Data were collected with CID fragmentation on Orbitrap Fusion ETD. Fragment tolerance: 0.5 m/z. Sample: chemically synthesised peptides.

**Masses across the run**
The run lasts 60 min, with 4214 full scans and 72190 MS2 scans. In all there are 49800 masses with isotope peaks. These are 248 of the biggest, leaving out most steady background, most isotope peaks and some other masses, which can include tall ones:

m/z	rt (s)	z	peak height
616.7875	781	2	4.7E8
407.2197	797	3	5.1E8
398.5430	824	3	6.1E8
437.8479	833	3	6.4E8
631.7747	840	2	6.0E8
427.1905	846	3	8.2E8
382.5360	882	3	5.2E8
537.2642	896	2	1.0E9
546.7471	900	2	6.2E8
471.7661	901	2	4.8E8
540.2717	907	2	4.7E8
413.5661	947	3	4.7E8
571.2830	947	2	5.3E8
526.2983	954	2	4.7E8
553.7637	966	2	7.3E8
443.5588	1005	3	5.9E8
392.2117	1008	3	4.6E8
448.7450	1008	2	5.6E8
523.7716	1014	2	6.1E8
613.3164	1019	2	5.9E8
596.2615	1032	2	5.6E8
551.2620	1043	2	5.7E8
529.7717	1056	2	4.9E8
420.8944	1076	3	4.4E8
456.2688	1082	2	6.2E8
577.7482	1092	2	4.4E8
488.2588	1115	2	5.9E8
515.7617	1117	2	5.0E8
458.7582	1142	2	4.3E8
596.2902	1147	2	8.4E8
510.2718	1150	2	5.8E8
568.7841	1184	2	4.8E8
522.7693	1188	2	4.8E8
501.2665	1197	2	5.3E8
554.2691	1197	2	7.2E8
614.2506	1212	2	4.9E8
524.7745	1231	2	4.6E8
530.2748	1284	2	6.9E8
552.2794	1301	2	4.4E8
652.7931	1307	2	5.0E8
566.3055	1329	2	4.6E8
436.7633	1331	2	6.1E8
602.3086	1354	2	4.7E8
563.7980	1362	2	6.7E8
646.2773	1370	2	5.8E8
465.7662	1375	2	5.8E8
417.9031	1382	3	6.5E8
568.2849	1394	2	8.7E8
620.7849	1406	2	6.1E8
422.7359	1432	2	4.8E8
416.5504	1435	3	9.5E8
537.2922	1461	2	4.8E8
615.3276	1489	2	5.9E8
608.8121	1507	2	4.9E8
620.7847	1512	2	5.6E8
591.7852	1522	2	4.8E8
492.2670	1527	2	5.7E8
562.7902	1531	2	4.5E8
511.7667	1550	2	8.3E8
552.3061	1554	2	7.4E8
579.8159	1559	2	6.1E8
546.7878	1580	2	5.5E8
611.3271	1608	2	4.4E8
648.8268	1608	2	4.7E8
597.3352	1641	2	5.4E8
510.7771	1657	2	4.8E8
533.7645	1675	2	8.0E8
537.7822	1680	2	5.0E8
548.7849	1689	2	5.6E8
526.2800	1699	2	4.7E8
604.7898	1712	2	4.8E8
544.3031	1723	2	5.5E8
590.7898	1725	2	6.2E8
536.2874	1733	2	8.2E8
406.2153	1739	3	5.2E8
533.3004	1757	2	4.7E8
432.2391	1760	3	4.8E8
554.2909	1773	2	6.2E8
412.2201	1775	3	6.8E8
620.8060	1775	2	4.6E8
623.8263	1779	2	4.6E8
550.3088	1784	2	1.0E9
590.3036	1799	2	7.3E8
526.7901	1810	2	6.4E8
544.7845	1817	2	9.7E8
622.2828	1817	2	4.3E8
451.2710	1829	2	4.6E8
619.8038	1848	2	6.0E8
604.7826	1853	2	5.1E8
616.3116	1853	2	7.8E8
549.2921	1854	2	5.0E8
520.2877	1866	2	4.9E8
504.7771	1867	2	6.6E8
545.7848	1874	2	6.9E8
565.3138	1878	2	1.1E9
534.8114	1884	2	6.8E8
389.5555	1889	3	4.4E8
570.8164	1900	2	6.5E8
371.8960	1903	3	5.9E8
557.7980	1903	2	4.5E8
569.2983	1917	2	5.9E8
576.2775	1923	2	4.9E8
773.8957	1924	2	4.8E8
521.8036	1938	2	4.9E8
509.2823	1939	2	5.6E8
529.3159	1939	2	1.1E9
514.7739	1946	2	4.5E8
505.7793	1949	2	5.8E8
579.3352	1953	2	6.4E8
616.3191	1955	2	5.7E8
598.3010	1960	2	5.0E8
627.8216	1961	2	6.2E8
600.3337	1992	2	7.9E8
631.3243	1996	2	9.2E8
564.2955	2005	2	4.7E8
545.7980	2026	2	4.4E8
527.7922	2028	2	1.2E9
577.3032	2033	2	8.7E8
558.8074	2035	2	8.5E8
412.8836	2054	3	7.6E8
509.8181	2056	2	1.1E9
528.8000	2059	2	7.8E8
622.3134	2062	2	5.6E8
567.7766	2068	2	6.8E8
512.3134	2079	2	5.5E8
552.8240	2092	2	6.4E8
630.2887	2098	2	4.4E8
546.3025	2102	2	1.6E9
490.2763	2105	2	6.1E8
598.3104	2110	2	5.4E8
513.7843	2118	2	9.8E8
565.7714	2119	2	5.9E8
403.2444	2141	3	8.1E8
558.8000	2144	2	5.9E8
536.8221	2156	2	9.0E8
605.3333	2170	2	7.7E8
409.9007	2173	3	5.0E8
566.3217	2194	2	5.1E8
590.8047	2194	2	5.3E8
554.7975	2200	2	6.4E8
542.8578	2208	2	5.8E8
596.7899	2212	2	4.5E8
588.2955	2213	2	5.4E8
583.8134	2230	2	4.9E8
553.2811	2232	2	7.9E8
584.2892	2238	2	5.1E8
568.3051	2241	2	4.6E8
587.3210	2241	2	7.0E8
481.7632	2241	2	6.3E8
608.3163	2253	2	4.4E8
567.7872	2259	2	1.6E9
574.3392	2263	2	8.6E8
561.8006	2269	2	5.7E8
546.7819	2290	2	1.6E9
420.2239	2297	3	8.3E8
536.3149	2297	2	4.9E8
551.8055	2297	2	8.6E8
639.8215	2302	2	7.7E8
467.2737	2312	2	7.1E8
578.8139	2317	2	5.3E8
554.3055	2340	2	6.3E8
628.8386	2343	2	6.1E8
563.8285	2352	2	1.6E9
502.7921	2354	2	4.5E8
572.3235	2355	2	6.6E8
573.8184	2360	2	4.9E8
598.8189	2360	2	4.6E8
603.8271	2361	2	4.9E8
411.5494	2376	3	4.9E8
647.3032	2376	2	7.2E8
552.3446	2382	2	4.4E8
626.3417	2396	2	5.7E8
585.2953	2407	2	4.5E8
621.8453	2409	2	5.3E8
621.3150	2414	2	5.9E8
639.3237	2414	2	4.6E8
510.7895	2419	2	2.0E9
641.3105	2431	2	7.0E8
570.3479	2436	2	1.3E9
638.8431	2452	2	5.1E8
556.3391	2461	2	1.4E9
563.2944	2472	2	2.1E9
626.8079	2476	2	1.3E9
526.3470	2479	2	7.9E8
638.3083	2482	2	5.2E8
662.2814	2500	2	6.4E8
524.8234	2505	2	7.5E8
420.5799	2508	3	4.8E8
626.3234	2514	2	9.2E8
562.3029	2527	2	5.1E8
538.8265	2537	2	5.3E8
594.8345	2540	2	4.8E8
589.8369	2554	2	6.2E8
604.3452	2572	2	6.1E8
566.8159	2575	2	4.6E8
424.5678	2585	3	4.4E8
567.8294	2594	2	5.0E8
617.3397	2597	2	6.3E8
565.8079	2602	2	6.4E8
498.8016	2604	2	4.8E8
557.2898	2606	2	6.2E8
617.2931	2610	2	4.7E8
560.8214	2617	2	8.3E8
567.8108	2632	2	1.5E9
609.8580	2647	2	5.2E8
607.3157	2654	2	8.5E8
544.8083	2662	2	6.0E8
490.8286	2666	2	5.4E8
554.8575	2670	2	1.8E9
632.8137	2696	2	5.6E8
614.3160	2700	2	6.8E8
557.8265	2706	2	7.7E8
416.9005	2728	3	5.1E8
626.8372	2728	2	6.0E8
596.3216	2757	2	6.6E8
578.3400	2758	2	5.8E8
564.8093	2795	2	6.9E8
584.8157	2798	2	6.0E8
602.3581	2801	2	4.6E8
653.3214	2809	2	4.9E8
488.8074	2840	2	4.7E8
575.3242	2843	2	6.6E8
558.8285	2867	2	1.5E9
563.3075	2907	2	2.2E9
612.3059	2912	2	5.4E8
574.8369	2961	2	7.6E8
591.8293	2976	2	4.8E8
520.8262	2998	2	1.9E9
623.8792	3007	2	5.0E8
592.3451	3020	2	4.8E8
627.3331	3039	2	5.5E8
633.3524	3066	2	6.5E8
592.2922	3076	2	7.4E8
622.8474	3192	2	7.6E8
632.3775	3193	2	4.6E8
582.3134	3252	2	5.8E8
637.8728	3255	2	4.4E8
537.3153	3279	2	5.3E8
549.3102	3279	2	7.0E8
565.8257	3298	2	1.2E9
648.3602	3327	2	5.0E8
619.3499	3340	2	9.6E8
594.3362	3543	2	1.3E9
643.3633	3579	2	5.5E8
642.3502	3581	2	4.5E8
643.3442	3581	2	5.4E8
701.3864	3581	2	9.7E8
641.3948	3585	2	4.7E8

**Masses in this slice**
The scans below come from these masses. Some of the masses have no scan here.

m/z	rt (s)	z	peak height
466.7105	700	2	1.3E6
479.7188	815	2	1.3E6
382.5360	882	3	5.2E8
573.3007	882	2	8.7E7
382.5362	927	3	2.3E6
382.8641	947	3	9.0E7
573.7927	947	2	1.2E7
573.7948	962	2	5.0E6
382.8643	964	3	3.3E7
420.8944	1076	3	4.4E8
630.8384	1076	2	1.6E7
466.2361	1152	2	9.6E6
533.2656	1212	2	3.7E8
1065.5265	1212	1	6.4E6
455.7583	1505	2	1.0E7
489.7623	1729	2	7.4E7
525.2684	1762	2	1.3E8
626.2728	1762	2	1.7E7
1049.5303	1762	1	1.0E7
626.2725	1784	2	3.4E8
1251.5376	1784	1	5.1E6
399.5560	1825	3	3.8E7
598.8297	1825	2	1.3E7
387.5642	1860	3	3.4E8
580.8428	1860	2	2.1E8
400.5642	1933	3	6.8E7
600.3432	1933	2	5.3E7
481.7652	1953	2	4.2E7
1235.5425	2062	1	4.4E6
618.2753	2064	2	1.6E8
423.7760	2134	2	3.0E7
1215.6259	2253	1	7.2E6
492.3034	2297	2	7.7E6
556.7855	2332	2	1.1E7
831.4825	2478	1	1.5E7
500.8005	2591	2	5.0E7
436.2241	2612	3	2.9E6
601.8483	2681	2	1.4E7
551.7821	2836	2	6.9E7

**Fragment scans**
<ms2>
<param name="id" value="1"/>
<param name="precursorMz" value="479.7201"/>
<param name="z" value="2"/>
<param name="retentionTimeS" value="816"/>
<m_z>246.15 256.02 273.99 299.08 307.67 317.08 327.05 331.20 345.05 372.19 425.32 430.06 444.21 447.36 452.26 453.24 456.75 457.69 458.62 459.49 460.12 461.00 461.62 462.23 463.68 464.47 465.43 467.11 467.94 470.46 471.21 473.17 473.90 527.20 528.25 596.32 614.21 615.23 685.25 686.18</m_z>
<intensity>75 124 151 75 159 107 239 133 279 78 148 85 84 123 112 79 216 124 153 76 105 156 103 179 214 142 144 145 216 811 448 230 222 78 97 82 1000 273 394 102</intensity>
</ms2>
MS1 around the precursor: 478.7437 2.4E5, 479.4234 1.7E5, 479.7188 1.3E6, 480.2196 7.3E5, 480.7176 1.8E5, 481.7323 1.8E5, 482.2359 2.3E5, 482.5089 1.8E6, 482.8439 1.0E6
First choice: (+26.02)-C(+57.02)SAPGESPK (80%) or none of these (20%)
Peaks accounted for:
- y6, 614.21
- prec-H2O^2, 470.46
- y7, 685.25
- b3, 345.05
- y6+i, 615.23
- b3-H2O, 327.05
- y6^2, 307.67
- b2, 273.99
- y3, 331.20
- b2-H2O, 256.02
- a3, 317.08
- y4, 460.12
- y7+i, 686.18
- a2, 246.15

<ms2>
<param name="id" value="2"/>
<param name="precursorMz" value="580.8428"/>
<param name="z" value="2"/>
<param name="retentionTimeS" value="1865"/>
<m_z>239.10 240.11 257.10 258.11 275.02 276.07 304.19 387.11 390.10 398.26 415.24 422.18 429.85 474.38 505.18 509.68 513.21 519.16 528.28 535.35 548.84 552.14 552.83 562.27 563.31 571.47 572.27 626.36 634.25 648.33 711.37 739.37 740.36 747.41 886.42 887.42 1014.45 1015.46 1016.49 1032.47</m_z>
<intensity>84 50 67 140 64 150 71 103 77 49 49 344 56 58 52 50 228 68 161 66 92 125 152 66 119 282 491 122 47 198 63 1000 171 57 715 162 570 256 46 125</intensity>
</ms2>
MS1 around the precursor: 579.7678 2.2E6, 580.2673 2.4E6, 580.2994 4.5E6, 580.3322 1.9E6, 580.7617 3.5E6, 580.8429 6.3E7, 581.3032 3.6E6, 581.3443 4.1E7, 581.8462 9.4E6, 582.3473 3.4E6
First choice: AAVRDLIFQK (99%)
Peaks accounted for:
- b7, 739.37
- b8, 886.42
- b9, 1014.45
- y3, 422.18
- b9+i, 1015.46
- b5, 513.21
- y5, 648.33
- b7+i, 740.36
- b8+i, 887.42
- y2-NH3, 258.11
- b6, 626.36
- y4, 535.35
- y2, 275.02
- a7, 711.37
- y8^2, 509.68
- b4, 398.26

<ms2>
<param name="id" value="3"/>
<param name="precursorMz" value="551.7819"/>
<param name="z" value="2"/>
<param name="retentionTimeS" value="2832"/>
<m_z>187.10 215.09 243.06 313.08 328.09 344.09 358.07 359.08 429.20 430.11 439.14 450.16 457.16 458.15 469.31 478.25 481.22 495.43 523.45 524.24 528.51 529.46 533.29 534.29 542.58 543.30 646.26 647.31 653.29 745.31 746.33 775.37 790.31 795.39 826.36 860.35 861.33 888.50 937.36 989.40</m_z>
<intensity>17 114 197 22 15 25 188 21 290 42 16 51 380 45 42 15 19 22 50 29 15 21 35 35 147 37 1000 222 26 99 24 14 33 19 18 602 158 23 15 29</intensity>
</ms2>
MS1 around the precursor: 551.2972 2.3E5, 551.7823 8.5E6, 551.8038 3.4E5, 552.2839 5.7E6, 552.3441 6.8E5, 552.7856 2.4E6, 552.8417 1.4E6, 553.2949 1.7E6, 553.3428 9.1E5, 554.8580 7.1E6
First choice: LEDVPVHFF (99%)
Peaks accounted for:
- y5, 646.26
- y7, 860.35
- b4, 457.16
- a4, 429.20
- y5+i, 647.31
- b2, 243.06
- b3, 358.07
- y7+i, 861.33
- prec-H2O^2, 542.58
- a2, 215.09
- y6, 745.31
- y3, 450.16
- b4+i, 458.15
- b8^2, 469.31
- b7, 790.31
- y8, 989.40
- b6, 653.29
- y6+i, 746.33
- y2, 313.08
- b3+i, 359.08
- b4-H2O, 439.14
- b8, 937.36

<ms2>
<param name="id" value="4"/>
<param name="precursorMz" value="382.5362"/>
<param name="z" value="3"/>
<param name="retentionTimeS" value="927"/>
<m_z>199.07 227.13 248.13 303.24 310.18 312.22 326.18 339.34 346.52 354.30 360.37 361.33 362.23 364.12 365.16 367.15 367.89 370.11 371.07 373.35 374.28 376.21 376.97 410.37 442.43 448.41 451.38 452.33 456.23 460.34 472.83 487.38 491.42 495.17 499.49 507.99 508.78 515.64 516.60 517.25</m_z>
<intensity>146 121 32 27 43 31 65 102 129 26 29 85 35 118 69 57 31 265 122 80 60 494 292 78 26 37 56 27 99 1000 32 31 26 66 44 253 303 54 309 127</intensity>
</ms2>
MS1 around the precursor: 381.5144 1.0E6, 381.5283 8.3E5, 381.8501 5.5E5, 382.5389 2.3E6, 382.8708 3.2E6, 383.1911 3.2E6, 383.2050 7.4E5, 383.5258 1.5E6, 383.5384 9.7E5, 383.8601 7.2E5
First choice: IIHTGENAYK (99%)
Peaks accounted for:
- y8^2, 460.34
- y9^2, 516.60
- a2, 199.07
- b2, 227.13
- b3, 364.12
- y4, 495.17
- y2, 310.18

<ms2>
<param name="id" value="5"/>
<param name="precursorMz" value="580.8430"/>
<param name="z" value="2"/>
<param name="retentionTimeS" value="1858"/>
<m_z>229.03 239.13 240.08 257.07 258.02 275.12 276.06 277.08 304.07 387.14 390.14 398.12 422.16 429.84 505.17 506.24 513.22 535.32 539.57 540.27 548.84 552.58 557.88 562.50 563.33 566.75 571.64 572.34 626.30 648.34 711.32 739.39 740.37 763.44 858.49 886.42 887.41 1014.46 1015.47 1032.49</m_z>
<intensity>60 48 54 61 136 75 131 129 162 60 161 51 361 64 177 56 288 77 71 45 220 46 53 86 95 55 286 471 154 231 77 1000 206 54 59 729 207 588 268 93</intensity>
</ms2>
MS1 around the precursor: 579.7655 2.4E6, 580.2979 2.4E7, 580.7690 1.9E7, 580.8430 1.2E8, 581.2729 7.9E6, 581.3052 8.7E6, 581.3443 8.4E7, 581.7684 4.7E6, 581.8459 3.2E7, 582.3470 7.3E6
Same precursor as scan 2 and at about the same time. Shared peaks include that scan's b6, b7, b8, b9, y2, y3, y4 and y5.
First choice: AAVRDLIFQK (99%)
Peaks accounted for:
- b7, 739.39
- b8, 886.42
- b9, 1014.46
- y3, 422.16
- b5, 513.22
- prec-H2O^2, 571.64
- b9+i, 1015.47
- y5, 648.34
- b8+i, 887.41
- b7+i, 740.37
- b6, 626.30
- y2-NH3, 258.02
- a7, 711.32
- y4, 535.32
- y2, 275.12
- a8, 858.49
- y6, 763.44
- b4, 398.12

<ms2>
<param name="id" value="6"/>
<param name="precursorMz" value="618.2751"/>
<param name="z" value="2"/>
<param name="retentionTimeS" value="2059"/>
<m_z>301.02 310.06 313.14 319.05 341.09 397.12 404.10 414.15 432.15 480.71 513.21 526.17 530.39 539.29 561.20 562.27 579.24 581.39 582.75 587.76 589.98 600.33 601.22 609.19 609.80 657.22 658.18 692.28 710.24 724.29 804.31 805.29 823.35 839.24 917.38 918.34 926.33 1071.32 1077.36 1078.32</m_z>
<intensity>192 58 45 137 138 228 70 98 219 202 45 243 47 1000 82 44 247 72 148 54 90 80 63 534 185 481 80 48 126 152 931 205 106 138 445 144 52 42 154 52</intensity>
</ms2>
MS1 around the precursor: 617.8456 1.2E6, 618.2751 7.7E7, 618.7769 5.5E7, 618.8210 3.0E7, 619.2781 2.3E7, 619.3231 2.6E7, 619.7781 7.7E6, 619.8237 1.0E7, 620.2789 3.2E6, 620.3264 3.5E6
First choice: ASC(+57.02)LFMESYK (99%)
Peaks accounted for:
- y8^2, 539.29
- y6, 804.31
- prec-H2O^2, 609.19
- y5, 657.22
- y7, 917.38
- b5, 579.24
- y4, 526.17
- y3, 397.12
- b4, 432.15
- y6+i, 805.29
- b3-H2O, 301.02
- y8, 1077.36
- y9^2, 582.75
- y7+i, 918.34
- b7, 839.24
- b3, 319.05
- b6, 710.24
- b4-H2O, 414.15
- b5-H2O, 561.20
- y5+i, 658.18
- a4, 404.10
- y2, 310.06
- b8, 926.33
- y8+i, 1078.32
- b6-H2O, 692.28
- b9-H2O, 1071.32

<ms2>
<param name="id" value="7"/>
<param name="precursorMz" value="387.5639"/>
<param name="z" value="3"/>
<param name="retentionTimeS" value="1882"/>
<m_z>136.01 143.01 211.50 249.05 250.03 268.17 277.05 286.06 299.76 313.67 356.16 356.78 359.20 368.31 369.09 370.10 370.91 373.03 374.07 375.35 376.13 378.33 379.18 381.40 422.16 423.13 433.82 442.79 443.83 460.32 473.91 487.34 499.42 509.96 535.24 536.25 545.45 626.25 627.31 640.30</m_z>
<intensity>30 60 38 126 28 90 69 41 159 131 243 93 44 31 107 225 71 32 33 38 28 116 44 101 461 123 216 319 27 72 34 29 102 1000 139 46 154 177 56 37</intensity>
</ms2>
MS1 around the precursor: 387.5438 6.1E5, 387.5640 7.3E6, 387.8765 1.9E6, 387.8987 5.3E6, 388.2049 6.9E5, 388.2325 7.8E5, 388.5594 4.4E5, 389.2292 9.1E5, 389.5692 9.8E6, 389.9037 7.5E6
Same neutral mass as scan 2, at another charge and at about the same time. Shared peaks include that scan's b6, y3, y4 and y8^2.
First choice: AAVRDLIFQK (99%)
Peaks accounted for:
- y8^2, 509.96
- y3, 422.16
- b7^2 or a4, 370.10
- b6, 626.25
- y9^2, 545.45
- y4, 535.24
- b6^2, 313.67
- y3+i, 423.13
- y4^2, 268.17
- y7^2, 460.32
- b2, 143.01
- b6+i, 627.31
- y4+i, 536.25

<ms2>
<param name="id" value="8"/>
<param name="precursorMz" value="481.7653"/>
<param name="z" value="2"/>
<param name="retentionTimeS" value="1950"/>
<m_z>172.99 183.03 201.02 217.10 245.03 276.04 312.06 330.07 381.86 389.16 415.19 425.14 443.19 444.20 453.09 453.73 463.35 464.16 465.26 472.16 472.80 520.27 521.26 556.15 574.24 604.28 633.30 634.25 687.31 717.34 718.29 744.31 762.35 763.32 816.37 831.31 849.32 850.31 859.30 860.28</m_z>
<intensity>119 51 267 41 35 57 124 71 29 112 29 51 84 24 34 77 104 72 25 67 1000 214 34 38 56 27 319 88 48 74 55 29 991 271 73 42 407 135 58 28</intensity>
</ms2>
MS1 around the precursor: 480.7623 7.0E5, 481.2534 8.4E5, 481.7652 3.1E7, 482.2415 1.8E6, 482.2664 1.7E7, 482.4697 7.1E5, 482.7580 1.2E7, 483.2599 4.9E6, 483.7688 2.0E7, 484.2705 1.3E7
First choice: LSELMLEK (99%)
Peaks accounted for:
- prec-H2O^2, 472.80
- y6, 762.35
- y7, 849.32
- y5, 633.30
- y6+i, 763.32
- b2, 201.02
- y4, 520.27
- y7+i, 850.31
- b3-H2O, 312.06
- a2, 172.99
- y3, 389.16
- y5+i, 634.25
- b4, 443.19
- b7, 816.37
- b3, 330.07
- y2, 276.04
- b5, 574.24
- b2-H2O, 183.03
- b6, 687.31
- y7-H2O, 831.31
- b5-H2O, 556.15
- y4+i, 521.26
- a4, 415.19
- y6-H2O, 744.31
- b4+i, 444.20

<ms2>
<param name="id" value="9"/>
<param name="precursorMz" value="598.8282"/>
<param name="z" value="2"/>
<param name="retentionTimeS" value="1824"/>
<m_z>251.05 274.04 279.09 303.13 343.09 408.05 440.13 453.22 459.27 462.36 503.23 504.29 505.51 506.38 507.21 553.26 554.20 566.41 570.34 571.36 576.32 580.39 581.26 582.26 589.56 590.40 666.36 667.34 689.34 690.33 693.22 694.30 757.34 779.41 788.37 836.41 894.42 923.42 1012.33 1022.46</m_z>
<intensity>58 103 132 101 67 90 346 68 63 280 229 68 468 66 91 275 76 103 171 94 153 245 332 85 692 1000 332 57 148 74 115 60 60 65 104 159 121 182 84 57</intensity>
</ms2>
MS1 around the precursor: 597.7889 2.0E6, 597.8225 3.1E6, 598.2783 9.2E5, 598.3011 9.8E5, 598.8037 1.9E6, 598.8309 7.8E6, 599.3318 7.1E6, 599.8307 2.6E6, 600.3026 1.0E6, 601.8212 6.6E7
First choice: WSSGLLIHQR (99%)
Peaks accounted for:
- prec-H2O^2, 589.56
- y9^2, 505.51
- y3, 440.13
- y5, 666.36
- y8^2, 462.36
- y4, 553.26
- y8, 923.42
- y7, 836.41
- b8, 894.42
- b2, 274.04
- y2, 303.13
- y4+i, 554.20
- y8-H2O^2, 453.22
- b3-H2O, 343.09
- y6, 779.41
- b7, 757.34
- b9, 1022.46
- y5+i, 667.34

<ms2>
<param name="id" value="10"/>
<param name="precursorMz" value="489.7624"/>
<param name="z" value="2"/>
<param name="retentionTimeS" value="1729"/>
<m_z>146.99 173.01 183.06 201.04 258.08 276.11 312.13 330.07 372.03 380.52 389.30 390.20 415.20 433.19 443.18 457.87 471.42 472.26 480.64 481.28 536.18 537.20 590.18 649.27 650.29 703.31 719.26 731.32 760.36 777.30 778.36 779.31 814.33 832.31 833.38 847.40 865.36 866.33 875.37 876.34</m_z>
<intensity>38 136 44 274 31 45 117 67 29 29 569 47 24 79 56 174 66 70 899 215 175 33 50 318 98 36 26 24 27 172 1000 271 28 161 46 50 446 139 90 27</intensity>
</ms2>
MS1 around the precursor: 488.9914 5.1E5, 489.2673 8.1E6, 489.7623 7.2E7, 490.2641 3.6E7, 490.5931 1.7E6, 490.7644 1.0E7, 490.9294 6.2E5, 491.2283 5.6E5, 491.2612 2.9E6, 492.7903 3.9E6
Relative to scan 8, this peptide measures about 15.99 Da heavier. The peaks in common include that scan's b2, b3, b4, y2 and y3. Moved by the same mass: scan 8's b5 to 590.18, b6 to 703.31, b7 to 832.31, y4 to 536.18, y5 to 649.27.
First choice: LSELM(+15.99)LEK (99%)
Peaks accounted for:
- y6, 778.36
- prec-H2O^2, 480.64
- y3, 389.30
- y7, 865.36
- y5, 649.27
- b2, 201.04
- y6+i, 779.31
- y4, 536.18
- b7, 832.31
- y7+i, 866.33
- a2, 173.01
- b3-H2O, 312.13
- y5+i, 650.29
- y7^2, 433.19
- b3, 330.07
- b4, 443.18
- b5, 590.18
- y7-H2O, 847.40
- y3+i, 390.20
- b7+i, 833.38
- y2, 276.11
- b2-H2O, 183.06
- y1, 146.99
- b6, 703.31
- y4+i, 537.20
- y2-H2O, 258.08
- b7-H2O, 814.33
- y6-H2O, 760.36
- a4, 415.20

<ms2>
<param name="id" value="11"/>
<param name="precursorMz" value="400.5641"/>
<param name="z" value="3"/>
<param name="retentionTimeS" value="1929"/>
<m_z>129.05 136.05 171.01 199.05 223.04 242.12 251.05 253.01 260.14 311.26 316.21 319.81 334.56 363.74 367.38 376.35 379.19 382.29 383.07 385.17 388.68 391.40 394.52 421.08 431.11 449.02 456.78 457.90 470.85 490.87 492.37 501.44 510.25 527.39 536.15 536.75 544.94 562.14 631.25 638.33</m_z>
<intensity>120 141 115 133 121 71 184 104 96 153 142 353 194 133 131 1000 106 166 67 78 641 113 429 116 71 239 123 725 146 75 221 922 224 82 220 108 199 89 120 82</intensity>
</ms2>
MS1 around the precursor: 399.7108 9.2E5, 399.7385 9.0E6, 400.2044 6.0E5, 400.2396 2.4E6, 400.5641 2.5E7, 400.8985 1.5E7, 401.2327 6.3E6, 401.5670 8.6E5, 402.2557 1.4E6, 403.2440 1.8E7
First choice: (-17.03)-QSSYLKIHLK (99%)
Peaks accounted for:
- y6^2, 376.35
- y8^2, 501.44
- y7^2, 457.90
- prec-H2O^3, 394.52
- y5^2, 319.81
- b4, 449.02
- y4, 510.25
- y9^2, 544.94
- b8^2, 470.85
- imm(Y), 136.05
- b2, 199.05
- y9^3, 363.74
- y1-H2O, 129.05
- a2, 171.01
- y3-H2O, 379.19
- y2, 260.14
- b5, 562.14
- y5, 638.33
- b9^2, 527.39
- y2-H2O, 242.12
- b4-H2O, 431.11

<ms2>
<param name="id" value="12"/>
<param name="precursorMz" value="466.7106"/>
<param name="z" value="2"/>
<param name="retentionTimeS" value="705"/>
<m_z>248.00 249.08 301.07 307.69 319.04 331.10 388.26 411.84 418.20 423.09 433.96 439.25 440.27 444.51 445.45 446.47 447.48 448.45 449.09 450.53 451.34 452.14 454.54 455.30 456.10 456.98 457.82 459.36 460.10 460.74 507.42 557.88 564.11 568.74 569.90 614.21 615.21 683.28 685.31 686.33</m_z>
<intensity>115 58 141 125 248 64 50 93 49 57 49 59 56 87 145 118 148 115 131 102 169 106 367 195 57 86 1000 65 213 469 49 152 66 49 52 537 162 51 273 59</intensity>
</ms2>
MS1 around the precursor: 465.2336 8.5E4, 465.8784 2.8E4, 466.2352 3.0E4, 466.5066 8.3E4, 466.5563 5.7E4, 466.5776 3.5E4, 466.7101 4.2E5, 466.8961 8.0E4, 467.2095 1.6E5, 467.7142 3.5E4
First choice: C(+57.02)SAPGESPK (95%)
Peaks accounted for:
- prec-H2O^2, 457.82
- y6, 614.21
- y7, 685.31
- b3, 319.04
- y4, 460.10
- y6+i, 615.21
- b3-H2O, 301.07
- y6^2, 307.69
- b2, 248.00
- y3, 331.10
- y7+i, 686.33

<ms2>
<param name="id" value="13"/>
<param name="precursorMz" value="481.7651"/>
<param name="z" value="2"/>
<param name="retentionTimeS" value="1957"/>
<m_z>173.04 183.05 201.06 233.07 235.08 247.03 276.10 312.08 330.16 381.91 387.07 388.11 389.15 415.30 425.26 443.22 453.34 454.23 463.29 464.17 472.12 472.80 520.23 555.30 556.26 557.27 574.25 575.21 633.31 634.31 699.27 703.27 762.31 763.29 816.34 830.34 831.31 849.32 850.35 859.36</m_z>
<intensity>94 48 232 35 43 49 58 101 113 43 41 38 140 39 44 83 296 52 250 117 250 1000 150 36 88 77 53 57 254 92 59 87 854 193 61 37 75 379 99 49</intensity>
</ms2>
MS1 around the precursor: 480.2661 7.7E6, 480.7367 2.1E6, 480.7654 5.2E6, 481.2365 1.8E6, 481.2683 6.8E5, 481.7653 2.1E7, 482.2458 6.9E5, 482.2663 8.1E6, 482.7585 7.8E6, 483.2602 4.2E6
Same precursor as scan 8 and at about the same time. Recurring here: that scan's b5, b7, y2, y3, y4, y5, y6 and y7.
First choice: LSELMLEK (99%)
Peaks accounted for:
- prec-H2O^2, 472.80
- y6, 762.31
- y7, 849.32
- y5, 633.31
- b2, 201.06
- y6+i, 763.29
- y4, 520.23
- y3, 389.15
- b3, 330.16
- b3-H2O, 312.08
- y7+i, 850.35
- a2, 173.04
- y5+i, 634.31
- b5-H2O, 556.26
- b4, 443.22
- y7-H2O, 831.31
- b7, 816.34
- y2, 276.10
- b5, 574.25
- b2-H2O, 183.05
- a4, 415.30

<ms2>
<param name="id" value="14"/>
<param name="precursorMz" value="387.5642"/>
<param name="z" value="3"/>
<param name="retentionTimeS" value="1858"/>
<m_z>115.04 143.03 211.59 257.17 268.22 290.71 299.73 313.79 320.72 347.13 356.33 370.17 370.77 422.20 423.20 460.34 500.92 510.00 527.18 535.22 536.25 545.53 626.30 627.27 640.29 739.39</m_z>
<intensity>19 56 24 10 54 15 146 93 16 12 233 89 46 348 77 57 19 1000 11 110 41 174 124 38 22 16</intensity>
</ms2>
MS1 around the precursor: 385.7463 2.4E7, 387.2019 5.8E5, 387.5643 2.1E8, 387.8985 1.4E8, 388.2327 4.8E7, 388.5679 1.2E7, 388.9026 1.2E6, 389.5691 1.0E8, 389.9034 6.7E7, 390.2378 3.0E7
The same neutral mass as scan 2, at another charge and at about the same time. Shared peaks include that scan's b6, b7, y3, y4 and y8^2.
First choice: AAVRDLIFQK (99%)
Peaks accounted for:
- y8^2, 510.00
- y3, 422.20
- y9^2, 545.53
- b6, 626.30
- y4, 535.22
- b6^2, 313.79
- b7^2 or a4, 370.17
- y3+i, 423.20
- y7^2, 460.34
- b2, 143.03
- y4^2, 268.22
- b6+i, 627.27
- y3^2, 211.59
- b7, 739.39

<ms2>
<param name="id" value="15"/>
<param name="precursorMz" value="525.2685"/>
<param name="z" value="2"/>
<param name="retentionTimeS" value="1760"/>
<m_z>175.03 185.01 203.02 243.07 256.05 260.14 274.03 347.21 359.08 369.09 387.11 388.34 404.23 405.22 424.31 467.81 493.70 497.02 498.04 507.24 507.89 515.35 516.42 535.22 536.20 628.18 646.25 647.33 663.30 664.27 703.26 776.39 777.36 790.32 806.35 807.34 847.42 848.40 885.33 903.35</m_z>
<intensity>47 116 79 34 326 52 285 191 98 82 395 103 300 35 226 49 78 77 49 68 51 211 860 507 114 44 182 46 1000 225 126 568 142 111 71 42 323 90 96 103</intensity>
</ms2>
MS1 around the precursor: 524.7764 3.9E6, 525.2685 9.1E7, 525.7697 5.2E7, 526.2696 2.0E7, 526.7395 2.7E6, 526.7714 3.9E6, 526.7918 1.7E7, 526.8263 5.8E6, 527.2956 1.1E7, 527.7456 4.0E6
First choice: DSALQMGSIK (99%)
Peaks accounted for:
- y6, 663.30
- prec-H2O^2, 516.42
- y7, 776.39
- y5, 535.22
- b4, 387.11
- b3-H2O, 256.05
- y8, 847.42
- y4, 404.23
- b3, 274.03
- y8^2, 424.31
- y6+i, 664.27
- b5, 515.35
- y3, 347.21
- b6, 646.25
- y7+i, 777.36
- b7, 703.26
- b2-H2O, 185.01
- y5+i, 536.20
- b8, 790.32
- b9, 903.35
- a4, 359.08
- b9-H2O, 885.33
- y8+i, 848.40
- b4-H2O, 369.09
- b2, 203.02
- y2, 260.14
- y9^2, 467.81
- a2, 175.03
- b6+i, 647.33
- b6-H2O, 628.18
- y4+i, 405.22
- y2-NH3, 243.07

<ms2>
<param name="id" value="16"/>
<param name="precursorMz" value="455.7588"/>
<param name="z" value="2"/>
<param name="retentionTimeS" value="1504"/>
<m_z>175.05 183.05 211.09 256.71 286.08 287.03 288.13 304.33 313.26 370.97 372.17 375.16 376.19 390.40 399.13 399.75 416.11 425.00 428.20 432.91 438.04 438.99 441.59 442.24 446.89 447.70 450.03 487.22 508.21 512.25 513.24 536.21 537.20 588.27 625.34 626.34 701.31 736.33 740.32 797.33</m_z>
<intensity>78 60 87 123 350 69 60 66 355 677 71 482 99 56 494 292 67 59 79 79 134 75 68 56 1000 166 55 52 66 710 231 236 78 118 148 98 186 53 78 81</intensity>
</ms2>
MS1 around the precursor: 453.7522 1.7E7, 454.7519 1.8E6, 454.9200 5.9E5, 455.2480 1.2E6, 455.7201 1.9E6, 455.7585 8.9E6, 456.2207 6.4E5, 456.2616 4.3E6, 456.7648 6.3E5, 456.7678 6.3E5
First choice: LGDIHSIR (99%)
Peaks accounted for:
- prec-H2O^2, 446.89
- y4, 512.25
- y6^2, 370.97
- b4, 399.13
- y3, 375.16
- y5^2, 313.26
- b3, 286.08
- b5, 536.21
- y4+i, 513.24
- y5, 625.34
- y4^2, 256.71
- y3+i, 376.19
- y7, 797.33
- y1, 175.05
- b5+i, 537.20
- y6, 740.32
- a5, 508.21
- y2, 288.13
- b7, 736.33

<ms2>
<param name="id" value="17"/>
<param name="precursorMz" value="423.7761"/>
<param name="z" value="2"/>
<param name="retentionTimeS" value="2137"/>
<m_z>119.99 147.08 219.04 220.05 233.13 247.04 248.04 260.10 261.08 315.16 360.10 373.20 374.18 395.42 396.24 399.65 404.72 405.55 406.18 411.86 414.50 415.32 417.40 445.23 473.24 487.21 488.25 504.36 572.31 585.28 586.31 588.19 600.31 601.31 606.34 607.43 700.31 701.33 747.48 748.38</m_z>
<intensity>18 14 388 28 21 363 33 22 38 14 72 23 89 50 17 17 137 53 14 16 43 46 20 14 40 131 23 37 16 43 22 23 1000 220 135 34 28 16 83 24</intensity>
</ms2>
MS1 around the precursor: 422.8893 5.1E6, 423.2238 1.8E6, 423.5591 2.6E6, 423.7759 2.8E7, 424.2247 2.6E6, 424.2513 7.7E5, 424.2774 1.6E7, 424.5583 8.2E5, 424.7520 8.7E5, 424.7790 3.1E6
First choice: VFLIVQK (99%)
Peaks accounted for:
- y5, 600.31
- a2, 219.04
- b2, 247.04
- y5+i, 601.31
- y4, 487.21
- y3, 374.18
- y6, 747.48
- b3, 360.10
- b4, 473.24
- b6, 700.31
- y6+i, 748.38
- y4+i, 488.25
- imm(F), 119.99
- b5, 572.31
- b6+i, 701.33
- y1, 147.08

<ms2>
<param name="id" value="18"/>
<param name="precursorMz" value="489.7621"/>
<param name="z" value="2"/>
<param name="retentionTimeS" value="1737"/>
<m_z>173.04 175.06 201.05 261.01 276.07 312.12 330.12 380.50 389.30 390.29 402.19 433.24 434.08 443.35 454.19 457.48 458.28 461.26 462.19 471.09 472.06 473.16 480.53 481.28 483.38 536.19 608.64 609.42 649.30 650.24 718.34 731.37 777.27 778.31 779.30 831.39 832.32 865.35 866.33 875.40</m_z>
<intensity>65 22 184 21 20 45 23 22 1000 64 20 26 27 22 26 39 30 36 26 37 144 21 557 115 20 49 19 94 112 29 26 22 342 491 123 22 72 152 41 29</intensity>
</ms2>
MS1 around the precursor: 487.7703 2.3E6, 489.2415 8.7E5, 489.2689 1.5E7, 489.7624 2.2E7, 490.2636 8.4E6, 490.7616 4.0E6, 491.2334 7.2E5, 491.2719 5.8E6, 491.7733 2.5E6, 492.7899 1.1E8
The same precursor as scan 10 and at about the same time. Shared peaks include that scan's b7, y2, y3, y4, y5, y6, y7 and y7^2.
First choice: LSELM(+15.99)LEK (99%)
Peaks accounted for:
- y3, 389.30
- prec-H2O^2, 480.53
- y6, 778.31
- b2, 201.05
- y7, 865.35
- y6+i, 779.30
- y5, 649.30
- b7, 832.32
- a2, 173.04
- y3+i, 390.29
- y4, 536.19
- b3-H2O, 312.12
- y7+i, 866.33
- y5+i, 650.24
- y7^2, 433.24
- b3, 330.12
- y2, 276.07

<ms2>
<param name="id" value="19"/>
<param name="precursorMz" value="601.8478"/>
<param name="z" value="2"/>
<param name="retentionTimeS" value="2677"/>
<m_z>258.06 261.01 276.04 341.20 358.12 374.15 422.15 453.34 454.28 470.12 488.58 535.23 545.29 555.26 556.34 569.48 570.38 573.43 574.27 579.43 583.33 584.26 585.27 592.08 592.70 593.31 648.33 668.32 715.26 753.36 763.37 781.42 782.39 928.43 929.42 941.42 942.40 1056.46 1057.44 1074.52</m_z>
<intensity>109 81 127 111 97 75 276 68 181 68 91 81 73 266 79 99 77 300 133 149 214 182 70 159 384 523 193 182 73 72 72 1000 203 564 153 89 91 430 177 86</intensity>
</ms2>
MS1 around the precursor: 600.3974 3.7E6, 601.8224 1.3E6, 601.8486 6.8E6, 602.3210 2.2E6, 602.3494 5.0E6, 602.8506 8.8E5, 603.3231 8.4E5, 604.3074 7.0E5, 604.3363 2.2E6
Relative to scan 5, this peptide measures about 42.01 Da heavier. The peaks in common include scan 5's y4 and y5. Shifted by that mass: that scan's b5 to 555.26, b6 to 668.32, b7 to 781.42, b8 to 928.43, b9 to 1056.46.
First choice: (+42.01)-AAVRDLIFQK (85%) or none of these (15%)
Peaks accounted for:
- b7, 781.42
- b8, 928.43
- b9, 1056.46
- prec-H2O^2, 592.70
- y3 or b4-H2O, 422.15
- b5, 555.26
- b7+i, 782.39
- y5, 648.33
- b6, 668.32
- b9+i, 1057.44
- b8+i, 929.42
- y2-NH3, 258.06
- y4, 535.23
- b5+i, 556.34
- y9^2, 545.29
- a7, 753.36

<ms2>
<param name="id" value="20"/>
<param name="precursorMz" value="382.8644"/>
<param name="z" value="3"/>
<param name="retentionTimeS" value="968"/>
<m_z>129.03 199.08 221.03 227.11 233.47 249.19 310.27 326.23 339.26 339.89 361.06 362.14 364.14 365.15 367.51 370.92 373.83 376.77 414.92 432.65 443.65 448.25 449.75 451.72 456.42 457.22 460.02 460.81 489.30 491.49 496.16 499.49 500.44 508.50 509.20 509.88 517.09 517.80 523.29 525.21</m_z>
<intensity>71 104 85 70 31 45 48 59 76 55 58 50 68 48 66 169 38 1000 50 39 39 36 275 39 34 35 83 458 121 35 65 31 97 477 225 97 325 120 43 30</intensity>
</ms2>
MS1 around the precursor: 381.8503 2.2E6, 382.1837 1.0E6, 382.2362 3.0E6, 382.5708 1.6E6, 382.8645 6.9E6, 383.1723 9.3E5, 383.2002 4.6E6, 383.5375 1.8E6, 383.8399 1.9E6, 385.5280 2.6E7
Compared with scan 4, the neutral mass is about 0.98 Da heavier. Shared peaks include scan 4's b2, y8^2 and y9^2.
First choice: IIHTGEN(+0.98)AYK (90%)
Peaks accounted for:
- prec-H2O^3, 376.77
- y8^2, 460.81
- y9^2, 517.09
- a2, 199.08
- b2, 227.11
- y4, 496.16
- b6^2, 326.23

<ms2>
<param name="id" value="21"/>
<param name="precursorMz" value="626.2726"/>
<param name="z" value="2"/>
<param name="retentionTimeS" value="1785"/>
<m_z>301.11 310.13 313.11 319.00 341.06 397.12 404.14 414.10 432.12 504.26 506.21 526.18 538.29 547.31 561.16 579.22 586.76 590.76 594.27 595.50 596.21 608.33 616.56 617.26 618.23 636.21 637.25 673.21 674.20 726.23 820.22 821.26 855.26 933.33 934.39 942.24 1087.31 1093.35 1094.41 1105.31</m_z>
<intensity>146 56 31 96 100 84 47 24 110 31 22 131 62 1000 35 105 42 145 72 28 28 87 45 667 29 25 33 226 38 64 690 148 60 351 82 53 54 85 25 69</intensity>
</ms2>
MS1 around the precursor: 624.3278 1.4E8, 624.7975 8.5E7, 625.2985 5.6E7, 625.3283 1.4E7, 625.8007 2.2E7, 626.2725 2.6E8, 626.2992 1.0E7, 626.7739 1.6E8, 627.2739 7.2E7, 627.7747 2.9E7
Relative to scan 6, the neutral mass is about 16.00 Da heavier. Recurring here: that scan's b3, b4, b5, y2, y3 and y4. Shifted by that mass: scan 6's b6 to 726.23, b7 to 855.26, b8 to 942.24, y5 to 673.21, y6 to 820.22.
First choice: ASC(+57.02)LFM(+15.99)ESYK (99%)
Peaks accounted for:
- y8^2, 547.31
- y6, 820.22
- prec-H2O^2, 617.26
- y7, 933.33
- y5, 673.21
- y6+i, 821.26
- b3-H2O, 301.11
- y9^2, 590.76
- y4, 526.18
- b4, 432.12
- b5, 579.22
- b3, 319.00
- y8, 1093.35
- y3, 397.12
- y7+i, 934.39
- b9, 1105.31
- b6, 726.23
- b7, 855.26
- y2, 310.13
- b9-H2O, 1087.31
- b8, 942.24
- a4, 404.14
- y5+i, 674.20
- b5-H2O, 561.16
- y8+i, 1094.41
- b4-H2O, 414.10

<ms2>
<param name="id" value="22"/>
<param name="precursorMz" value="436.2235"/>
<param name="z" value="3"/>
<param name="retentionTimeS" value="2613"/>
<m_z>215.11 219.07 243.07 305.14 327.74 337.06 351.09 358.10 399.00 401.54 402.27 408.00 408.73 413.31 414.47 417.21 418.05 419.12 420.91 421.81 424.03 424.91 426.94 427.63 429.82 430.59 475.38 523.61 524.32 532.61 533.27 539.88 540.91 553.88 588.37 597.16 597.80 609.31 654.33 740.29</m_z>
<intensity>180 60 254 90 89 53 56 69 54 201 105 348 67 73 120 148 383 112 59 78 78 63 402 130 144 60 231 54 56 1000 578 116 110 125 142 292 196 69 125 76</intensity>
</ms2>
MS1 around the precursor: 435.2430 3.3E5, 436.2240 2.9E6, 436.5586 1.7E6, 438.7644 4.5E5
First choice: no reliable match

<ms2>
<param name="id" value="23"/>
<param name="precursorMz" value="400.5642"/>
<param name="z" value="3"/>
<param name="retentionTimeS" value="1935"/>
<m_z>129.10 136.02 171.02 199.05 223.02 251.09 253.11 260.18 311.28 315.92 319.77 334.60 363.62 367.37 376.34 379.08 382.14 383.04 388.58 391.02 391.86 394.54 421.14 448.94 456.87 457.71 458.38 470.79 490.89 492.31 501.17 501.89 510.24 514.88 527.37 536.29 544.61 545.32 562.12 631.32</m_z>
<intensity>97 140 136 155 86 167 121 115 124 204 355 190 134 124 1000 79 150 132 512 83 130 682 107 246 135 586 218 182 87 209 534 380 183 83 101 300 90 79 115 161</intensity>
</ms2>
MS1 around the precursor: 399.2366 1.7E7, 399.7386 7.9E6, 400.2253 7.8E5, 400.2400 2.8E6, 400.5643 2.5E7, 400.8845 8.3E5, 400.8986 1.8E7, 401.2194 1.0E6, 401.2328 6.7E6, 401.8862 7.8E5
Same precursor as scan 11 and at about the same time. Recurring here: scan 11's b9^2, y2, y4, y5^2, y6^2, y7^2, y8^2 and y9^2.
First choice: (-17.03)-QSSYLKIHLK (99%)
Peaks accounted for:
- y6^2, 376.34
- prec-H2O^3, 394.54
- y7^2, 457.71
- y8^2, 501.17
- y5^2, 319.77
- y4-H2O or y8-H2O^2, 492.31
- y4, 510.24
- b8^2, 470.79
- b2, 199.05
- imm(Y), 136.02
- a2, 171.02
- b5, 562.12
- y2, 260.18
- b9^2, 527.37
- y1-H2O, 129.10
- y9^2, 544.61
- y3-H2O, 379.08

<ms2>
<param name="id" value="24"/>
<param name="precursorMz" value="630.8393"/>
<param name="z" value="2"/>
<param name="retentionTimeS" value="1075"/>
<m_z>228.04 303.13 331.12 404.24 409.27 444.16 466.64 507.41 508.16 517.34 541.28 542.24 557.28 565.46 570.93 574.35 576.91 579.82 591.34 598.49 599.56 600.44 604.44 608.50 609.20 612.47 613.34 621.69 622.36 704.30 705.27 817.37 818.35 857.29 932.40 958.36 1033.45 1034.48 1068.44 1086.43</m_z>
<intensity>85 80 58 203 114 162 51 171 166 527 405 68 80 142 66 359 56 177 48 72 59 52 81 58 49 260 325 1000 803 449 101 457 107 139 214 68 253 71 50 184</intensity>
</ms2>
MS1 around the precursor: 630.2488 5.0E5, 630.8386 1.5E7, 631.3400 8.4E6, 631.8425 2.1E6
First choice: LNTDLYHTKR (99%)
Peaks accounted for:
- prec-H2O^2, 621.69
- y8^2, 517.34
- y6, 817.37
- y5, 704.30
- y4, 541.28
- y9^2, 574.35
- y8, 1033.45
- y7, 932.40
- y3, 404.24
- b9, 1086.43
- b4, 444.16
- y9-H2O^2, 565.46
- b7, 857.29
- y6^2, 409.27
- y6+i, 818.35
- y5+i, 705.27
- b2, 228.04
- b5, 557.28
- y2, 303.13
- y8+i, 1034.48
- b8, 958.36
- y4+i, 542.24
- y7^2, 466.64
- b9-H2O, 1068.44

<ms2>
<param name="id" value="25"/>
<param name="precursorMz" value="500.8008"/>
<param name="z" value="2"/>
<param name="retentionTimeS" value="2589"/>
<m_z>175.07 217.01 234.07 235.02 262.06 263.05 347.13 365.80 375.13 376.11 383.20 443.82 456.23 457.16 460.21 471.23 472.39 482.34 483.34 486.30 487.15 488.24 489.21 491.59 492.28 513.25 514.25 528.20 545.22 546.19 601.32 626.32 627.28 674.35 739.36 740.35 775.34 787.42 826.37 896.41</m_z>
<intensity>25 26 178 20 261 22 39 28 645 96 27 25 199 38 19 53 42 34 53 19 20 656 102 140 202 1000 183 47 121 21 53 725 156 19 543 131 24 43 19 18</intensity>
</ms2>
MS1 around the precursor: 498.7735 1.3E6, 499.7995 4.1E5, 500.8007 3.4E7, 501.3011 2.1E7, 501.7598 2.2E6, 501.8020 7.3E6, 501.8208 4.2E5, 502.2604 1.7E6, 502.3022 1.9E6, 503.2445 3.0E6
First choice: NFLLGPALR (99%)
Peaks accounted for:
- y5, 513.25
- y6, 626.32
- b4, 488.24
- b3, 375.13
- y7, 739.36
- b2, 262.06
- y4, 456.23
- y5+i, 514.25
- a2, 234.07
- y6+i, 627.28
- prec-H2O^2, 491.59
- y7+i, 740.35
- b5, 545.22
- b4+i, 489.21
- b3+i, 376.11
- b4-NH3, 471.23
- b5-NH3, 528.20
- a3, 347.13
- y4+i, 457.16
- y1, 175.07
- y8^2, 443.82
- b5+i, 546.19
- b8, 826.37

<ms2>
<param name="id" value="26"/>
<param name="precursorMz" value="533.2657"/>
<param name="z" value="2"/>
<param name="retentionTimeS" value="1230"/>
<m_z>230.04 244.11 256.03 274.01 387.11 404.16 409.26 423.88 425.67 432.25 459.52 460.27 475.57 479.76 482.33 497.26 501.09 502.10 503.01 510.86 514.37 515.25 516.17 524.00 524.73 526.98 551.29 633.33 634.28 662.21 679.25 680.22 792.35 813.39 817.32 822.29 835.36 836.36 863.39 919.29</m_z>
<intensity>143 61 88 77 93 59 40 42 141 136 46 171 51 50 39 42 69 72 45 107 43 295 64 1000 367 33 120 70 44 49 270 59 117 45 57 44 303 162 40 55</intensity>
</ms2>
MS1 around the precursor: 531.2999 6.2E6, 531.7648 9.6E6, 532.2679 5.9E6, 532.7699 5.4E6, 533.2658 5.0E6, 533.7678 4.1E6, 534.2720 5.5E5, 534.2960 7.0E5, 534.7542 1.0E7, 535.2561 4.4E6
Against scan 15, this peptide measures about 15.99 Da heavier. The peaks in common include that scan's b3, b4, b5 and y4. Shifted by that mass: scan 15's b9 to 919.29, y5 to 551.29, y6 to 679.25, y7 to 792.35, y8 to 863.39.
First choice: DSALQM(+15.99)GSIK (99%)
Peaks accounted for:
- prec-H2O^2, 524.00
- b5, 515.25
- y6, 679.25
- y8^2, 432.25
- y5, 551.29
- y7, 792.35
- b4, 387.11
- b3-H2O, 256.03
- b3, 274.01
- b5+i, 516.17
- y4, 404.16
- y6+i, 680.22
- b9, 919.29
- b5-H2O, 497.26
- y8, 863.39

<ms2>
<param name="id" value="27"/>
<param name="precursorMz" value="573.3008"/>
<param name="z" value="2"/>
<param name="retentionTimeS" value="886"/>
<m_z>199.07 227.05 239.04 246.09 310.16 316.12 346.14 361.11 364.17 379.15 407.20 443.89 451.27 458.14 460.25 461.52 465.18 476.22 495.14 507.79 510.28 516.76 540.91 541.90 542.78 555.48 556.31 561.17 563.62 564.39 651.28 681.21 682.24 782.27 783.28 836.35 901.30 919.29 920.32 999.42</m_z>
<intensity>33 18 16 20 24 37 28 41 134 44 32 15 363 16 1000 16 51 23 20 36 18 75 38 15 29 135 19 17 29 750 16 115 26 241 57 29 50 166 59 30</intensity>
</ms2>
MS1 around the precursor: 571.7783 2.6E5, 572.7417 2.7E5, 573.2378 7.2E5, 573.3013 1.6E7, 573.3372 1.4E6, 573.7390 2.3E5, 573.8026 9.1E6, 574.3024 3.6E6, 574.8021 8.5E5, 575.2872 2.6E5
The same neutral mass as scan 4, in a different charge state. The peaks in common include that scan's b2, b3, y2, y4, y8^2 and y9^2.
First choice: IIHTGENAYK (99%)
Peaks accounted for:
- y8^2, 460.25
- prec-H2O^2, 564.39
- y8-H2O^2, 451.27
- y7, 782.27
- y8, 919.29
- b3, 364.17
- y6, 681.21
- y9^2, 516.76
- y8+i, 920.32
- y7+i, 783.28
- b4, 465.18
- y8-H2O, 901.30
- y9-H2O^2, 507.79
- a2, 199.07
- b9, 999.42
- b8, 836.35
- b3-H2O, 346.14
- y6+i, 682.24
- y2, 310.16
- y4, 495.14
- b2, 227.05
- b6, 651.28

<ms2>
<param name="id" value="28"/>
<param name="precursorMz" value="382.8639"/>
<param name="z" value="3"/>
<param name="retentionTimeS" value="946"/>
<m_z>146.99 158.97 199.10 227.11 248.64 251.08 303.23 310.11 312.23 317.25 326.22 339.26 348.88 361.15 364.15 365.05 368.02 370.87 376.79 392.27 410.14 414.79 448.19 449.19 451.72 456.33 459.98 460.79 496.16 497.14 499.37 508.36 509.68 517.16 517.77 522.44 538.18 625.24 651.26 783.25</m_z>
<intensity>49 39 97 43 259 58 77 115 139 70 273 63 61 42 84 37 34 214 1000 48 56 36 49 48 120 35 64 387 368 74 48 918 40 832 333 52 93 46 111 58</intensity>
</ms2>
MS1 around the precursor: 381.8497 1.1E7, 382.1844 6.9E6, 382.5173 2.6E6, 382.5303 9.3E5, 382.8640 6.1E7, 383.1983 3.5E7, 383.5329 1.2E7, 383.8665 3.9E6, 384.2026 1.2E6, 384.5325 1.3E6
Same precursor as scan 20 and at about the same time. Shared peaks include that scan's b2, b6^2, y4, y8^2 and y9^2.
First choice: IIHTGEN(+0.98)AYK (90%)
Peaks accounted for:
- prec-H2O^3, 376.79
- y9-H2O^2, 508.36
- y9^2, 517.16
- y8^2, 460.79
- y4, 496.16
- b6^2, 326.22
- y4^2, 248.64
- y8-H2O^2, 451.72
- y2, 310.11
- b6, 651.26
- a2, 199.10
- b3, 364.15
- y4+i, 497.14
- y7, 783.25
- b8-H2O^2, 410.14
- y1, 146.99
- y7^2, 392.27
- y5, 625.24
- b2, 227.11

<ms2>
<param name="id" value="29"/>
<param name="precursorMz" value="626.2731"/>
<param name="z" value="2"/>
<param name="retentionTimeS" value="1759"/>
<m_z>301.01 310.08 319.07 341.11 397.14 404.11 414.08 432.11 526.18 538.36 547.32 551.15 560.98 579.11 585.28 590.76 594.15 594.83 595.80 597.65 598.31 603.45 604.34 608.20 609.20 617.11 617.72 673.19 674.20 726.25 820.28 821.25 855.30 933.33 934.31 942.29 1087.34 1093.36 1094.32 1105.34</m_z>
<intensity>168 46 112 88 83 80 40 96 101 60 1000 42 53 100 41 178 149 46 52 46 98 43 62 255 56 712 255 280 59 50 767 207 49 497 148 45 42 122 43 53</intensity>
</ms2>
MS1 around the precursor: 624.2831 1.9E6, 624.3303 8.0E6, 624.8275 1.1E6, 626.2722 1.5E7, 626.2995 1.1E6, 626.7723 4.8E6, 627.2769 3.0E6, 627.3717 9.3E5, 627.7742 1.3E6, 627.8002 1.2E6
Same precursor as scan 21 and at about the same time. Shared peaks include that scan's y3, y4, y5, y6, y7, y8, y8^2 and y9^2.
First choice: ASC(+57.02)LFM(+15.99)ESYK (99%)
Peaks accounted for:
- y8^2, 547.32
- y6, 820.28
- prec-H2O^2, 617.11
- y7, 933.33
- y5, 673.19
- y6+i, 821.25
- y9^2, 590.76
- b3-H2O, 301.01
- y7+i, 934.31
- y8, 1093.36
- b3, 319.07
- y4, 526.18
- b5, 579.11
- b4, 432.11
- y3, 397.14
- a4, 404.11
- y5+i, 674.20
- b9, 1105.34
- b6, 726.25
- b7, 855.30
- y2, 310.08
- b8, 942.29
- y8+i, 1094.32
- a5, 551.15
- b9-H2O, 1087.34
- b4-H2O, 414.08

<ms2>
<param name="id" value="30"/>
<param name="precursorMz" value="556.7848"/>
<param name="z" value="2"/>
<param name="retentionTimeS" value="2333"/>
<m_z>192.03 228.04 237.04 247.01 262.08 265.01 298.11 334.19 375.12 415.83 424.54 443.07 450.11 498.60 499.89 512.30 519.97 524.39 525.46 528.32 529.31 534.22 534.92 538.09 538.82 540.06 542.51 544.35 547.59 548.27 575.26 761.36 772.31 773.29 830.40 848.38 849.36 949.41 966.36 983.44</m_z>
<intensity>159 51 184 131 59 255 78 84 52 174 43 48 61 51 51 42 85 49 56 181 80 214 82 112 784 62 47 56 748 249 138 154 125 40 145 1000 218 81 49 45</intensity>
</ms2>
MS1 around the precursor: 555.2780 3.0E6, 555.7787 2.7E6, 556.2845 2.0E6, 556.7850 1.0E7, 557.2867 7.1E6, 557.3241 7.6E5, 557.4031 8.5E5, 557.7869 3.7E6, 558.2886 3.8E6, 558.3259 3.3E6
First choice: YTSWSLLDK (99%)
Peaks accounted for:
- y7, 848.38
- prec-H2O^2, 547.59
- b2, 265.01
- y7+i, 849.36
- a2, 237.04
- y7-H2O^2, 415.83
- y6, 761.36
- y7-H2O, 830.40
- y5, 575.26
- b2-H2O, 247.01
- b4, 538.09
- b3-H2O, 334.19
- y8, 949.41
- y2, 262.08
- y3, 375.12
- b8, 966.36

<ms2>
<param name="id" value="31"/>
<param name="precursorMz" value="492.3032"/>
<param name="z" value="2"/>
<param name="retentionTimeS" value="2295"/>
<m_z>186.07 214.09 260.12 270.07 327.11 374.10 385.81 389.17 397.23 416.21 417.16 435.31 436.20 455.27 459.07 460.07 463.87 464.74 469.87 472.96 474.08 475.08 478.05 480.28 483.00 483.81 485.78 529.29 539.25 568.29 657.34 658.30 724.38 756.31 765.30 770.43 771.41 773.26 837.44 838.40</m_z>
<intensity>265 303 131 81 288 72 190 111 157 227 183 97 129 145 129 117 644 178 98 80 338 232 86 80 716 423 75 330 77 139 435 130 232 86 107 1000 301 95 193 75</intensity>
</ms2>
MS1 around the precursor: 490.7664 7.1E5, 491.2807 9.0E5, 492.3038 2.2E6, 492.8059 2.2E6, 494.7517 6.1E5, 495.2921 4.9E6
First choice: NVLQLRLQ (99%)
Peaks accounted for:
- y6, 770.43
- prec-H2O^2, 483.00
- y5, 657.34
- y4, 529.29
- b2, 214.09
- y6+i, 771.41
- b3, 327.11
- a2, 186.07
- b6, 724.38
- y3, 416.21
- b7, 837.44
- y6^2, 385.81
- b4, 455.27
- b5, 568.29
- y2, 260.12
- y5+i, 658.30
- y7^2, 435.31
- b7+i, 838.40

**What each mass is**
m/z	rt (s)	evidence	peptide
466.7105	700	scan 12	C(+57.02)SAPGESPK
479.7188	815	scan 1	(+26.02)-C(+57.02)SAPGESPK (uncertain)
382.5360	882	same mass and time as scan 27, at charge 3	IIHTGENAYK
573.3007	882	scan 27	IIHTGENAYK
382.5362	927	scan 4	IIHTGENAYK
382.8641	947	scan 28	IIHTGEN(+0.98)AYK
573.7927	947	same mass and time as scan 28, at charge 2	IIHTGEN(+0.98)AYK
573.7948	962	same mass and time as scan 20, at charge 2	IIHTGEN(+0.98)AYK
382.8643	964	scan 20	IIHTGEN(+0.98)AYK
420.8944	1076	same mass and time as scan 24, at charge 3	LNTDLYHTKR
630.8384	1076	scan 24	LNTDLYHTKR
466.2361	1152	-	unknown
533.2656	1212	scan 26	DSALQM(+15.99)GSIK
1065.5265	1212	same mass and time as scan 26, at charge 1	DSALQM(+15.99)GSIK
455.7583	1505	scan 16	LGDIHSIR
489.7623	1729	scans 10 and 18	LSELM(+15.99)LEK
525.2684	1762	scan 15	DSALQMGSIK
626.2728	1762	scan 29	ASC(+57.02)LFM(+15.99)ESYK
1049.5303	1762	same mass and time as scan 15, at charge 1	DSALQMGSIK
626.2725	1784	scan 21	ASC(+57.02)LFM(+15.99)ESYK
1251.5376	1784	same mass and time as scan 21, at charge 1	ASC(+57.02)LFM(+15.99)ESYK
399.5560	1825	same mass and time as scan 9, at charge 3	WSSGLLIHQR
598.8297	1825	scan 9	WSSGLLIHQR
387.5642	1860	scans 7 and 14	AAVRDLIFQK
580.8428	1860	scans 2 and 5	AAVRDLIFQK
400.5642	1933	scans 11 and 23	(-17.03)-QSSYLKIHLK
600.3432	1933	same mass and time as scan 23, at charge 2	(-17.03)-QSSYLKIHLK
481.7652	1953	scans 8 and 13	LSELMLEK
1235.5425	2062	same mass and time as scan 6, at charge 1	ASC(+57.02)LFMESYK
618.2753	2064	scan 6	ASC(+57.02)LFMESYK
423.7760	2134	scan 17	VFLIVQK
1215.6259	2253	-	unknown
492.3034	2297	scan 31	NVLQLRLQ
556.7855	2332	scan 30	YTSWSLLDK
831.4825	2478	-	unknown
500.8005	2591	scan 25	NFLLGPALR
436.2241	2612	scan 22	unknown
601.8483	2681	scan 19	(+42.01)-AAVRDLIFQK
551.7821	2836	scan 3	LEDVPVHFF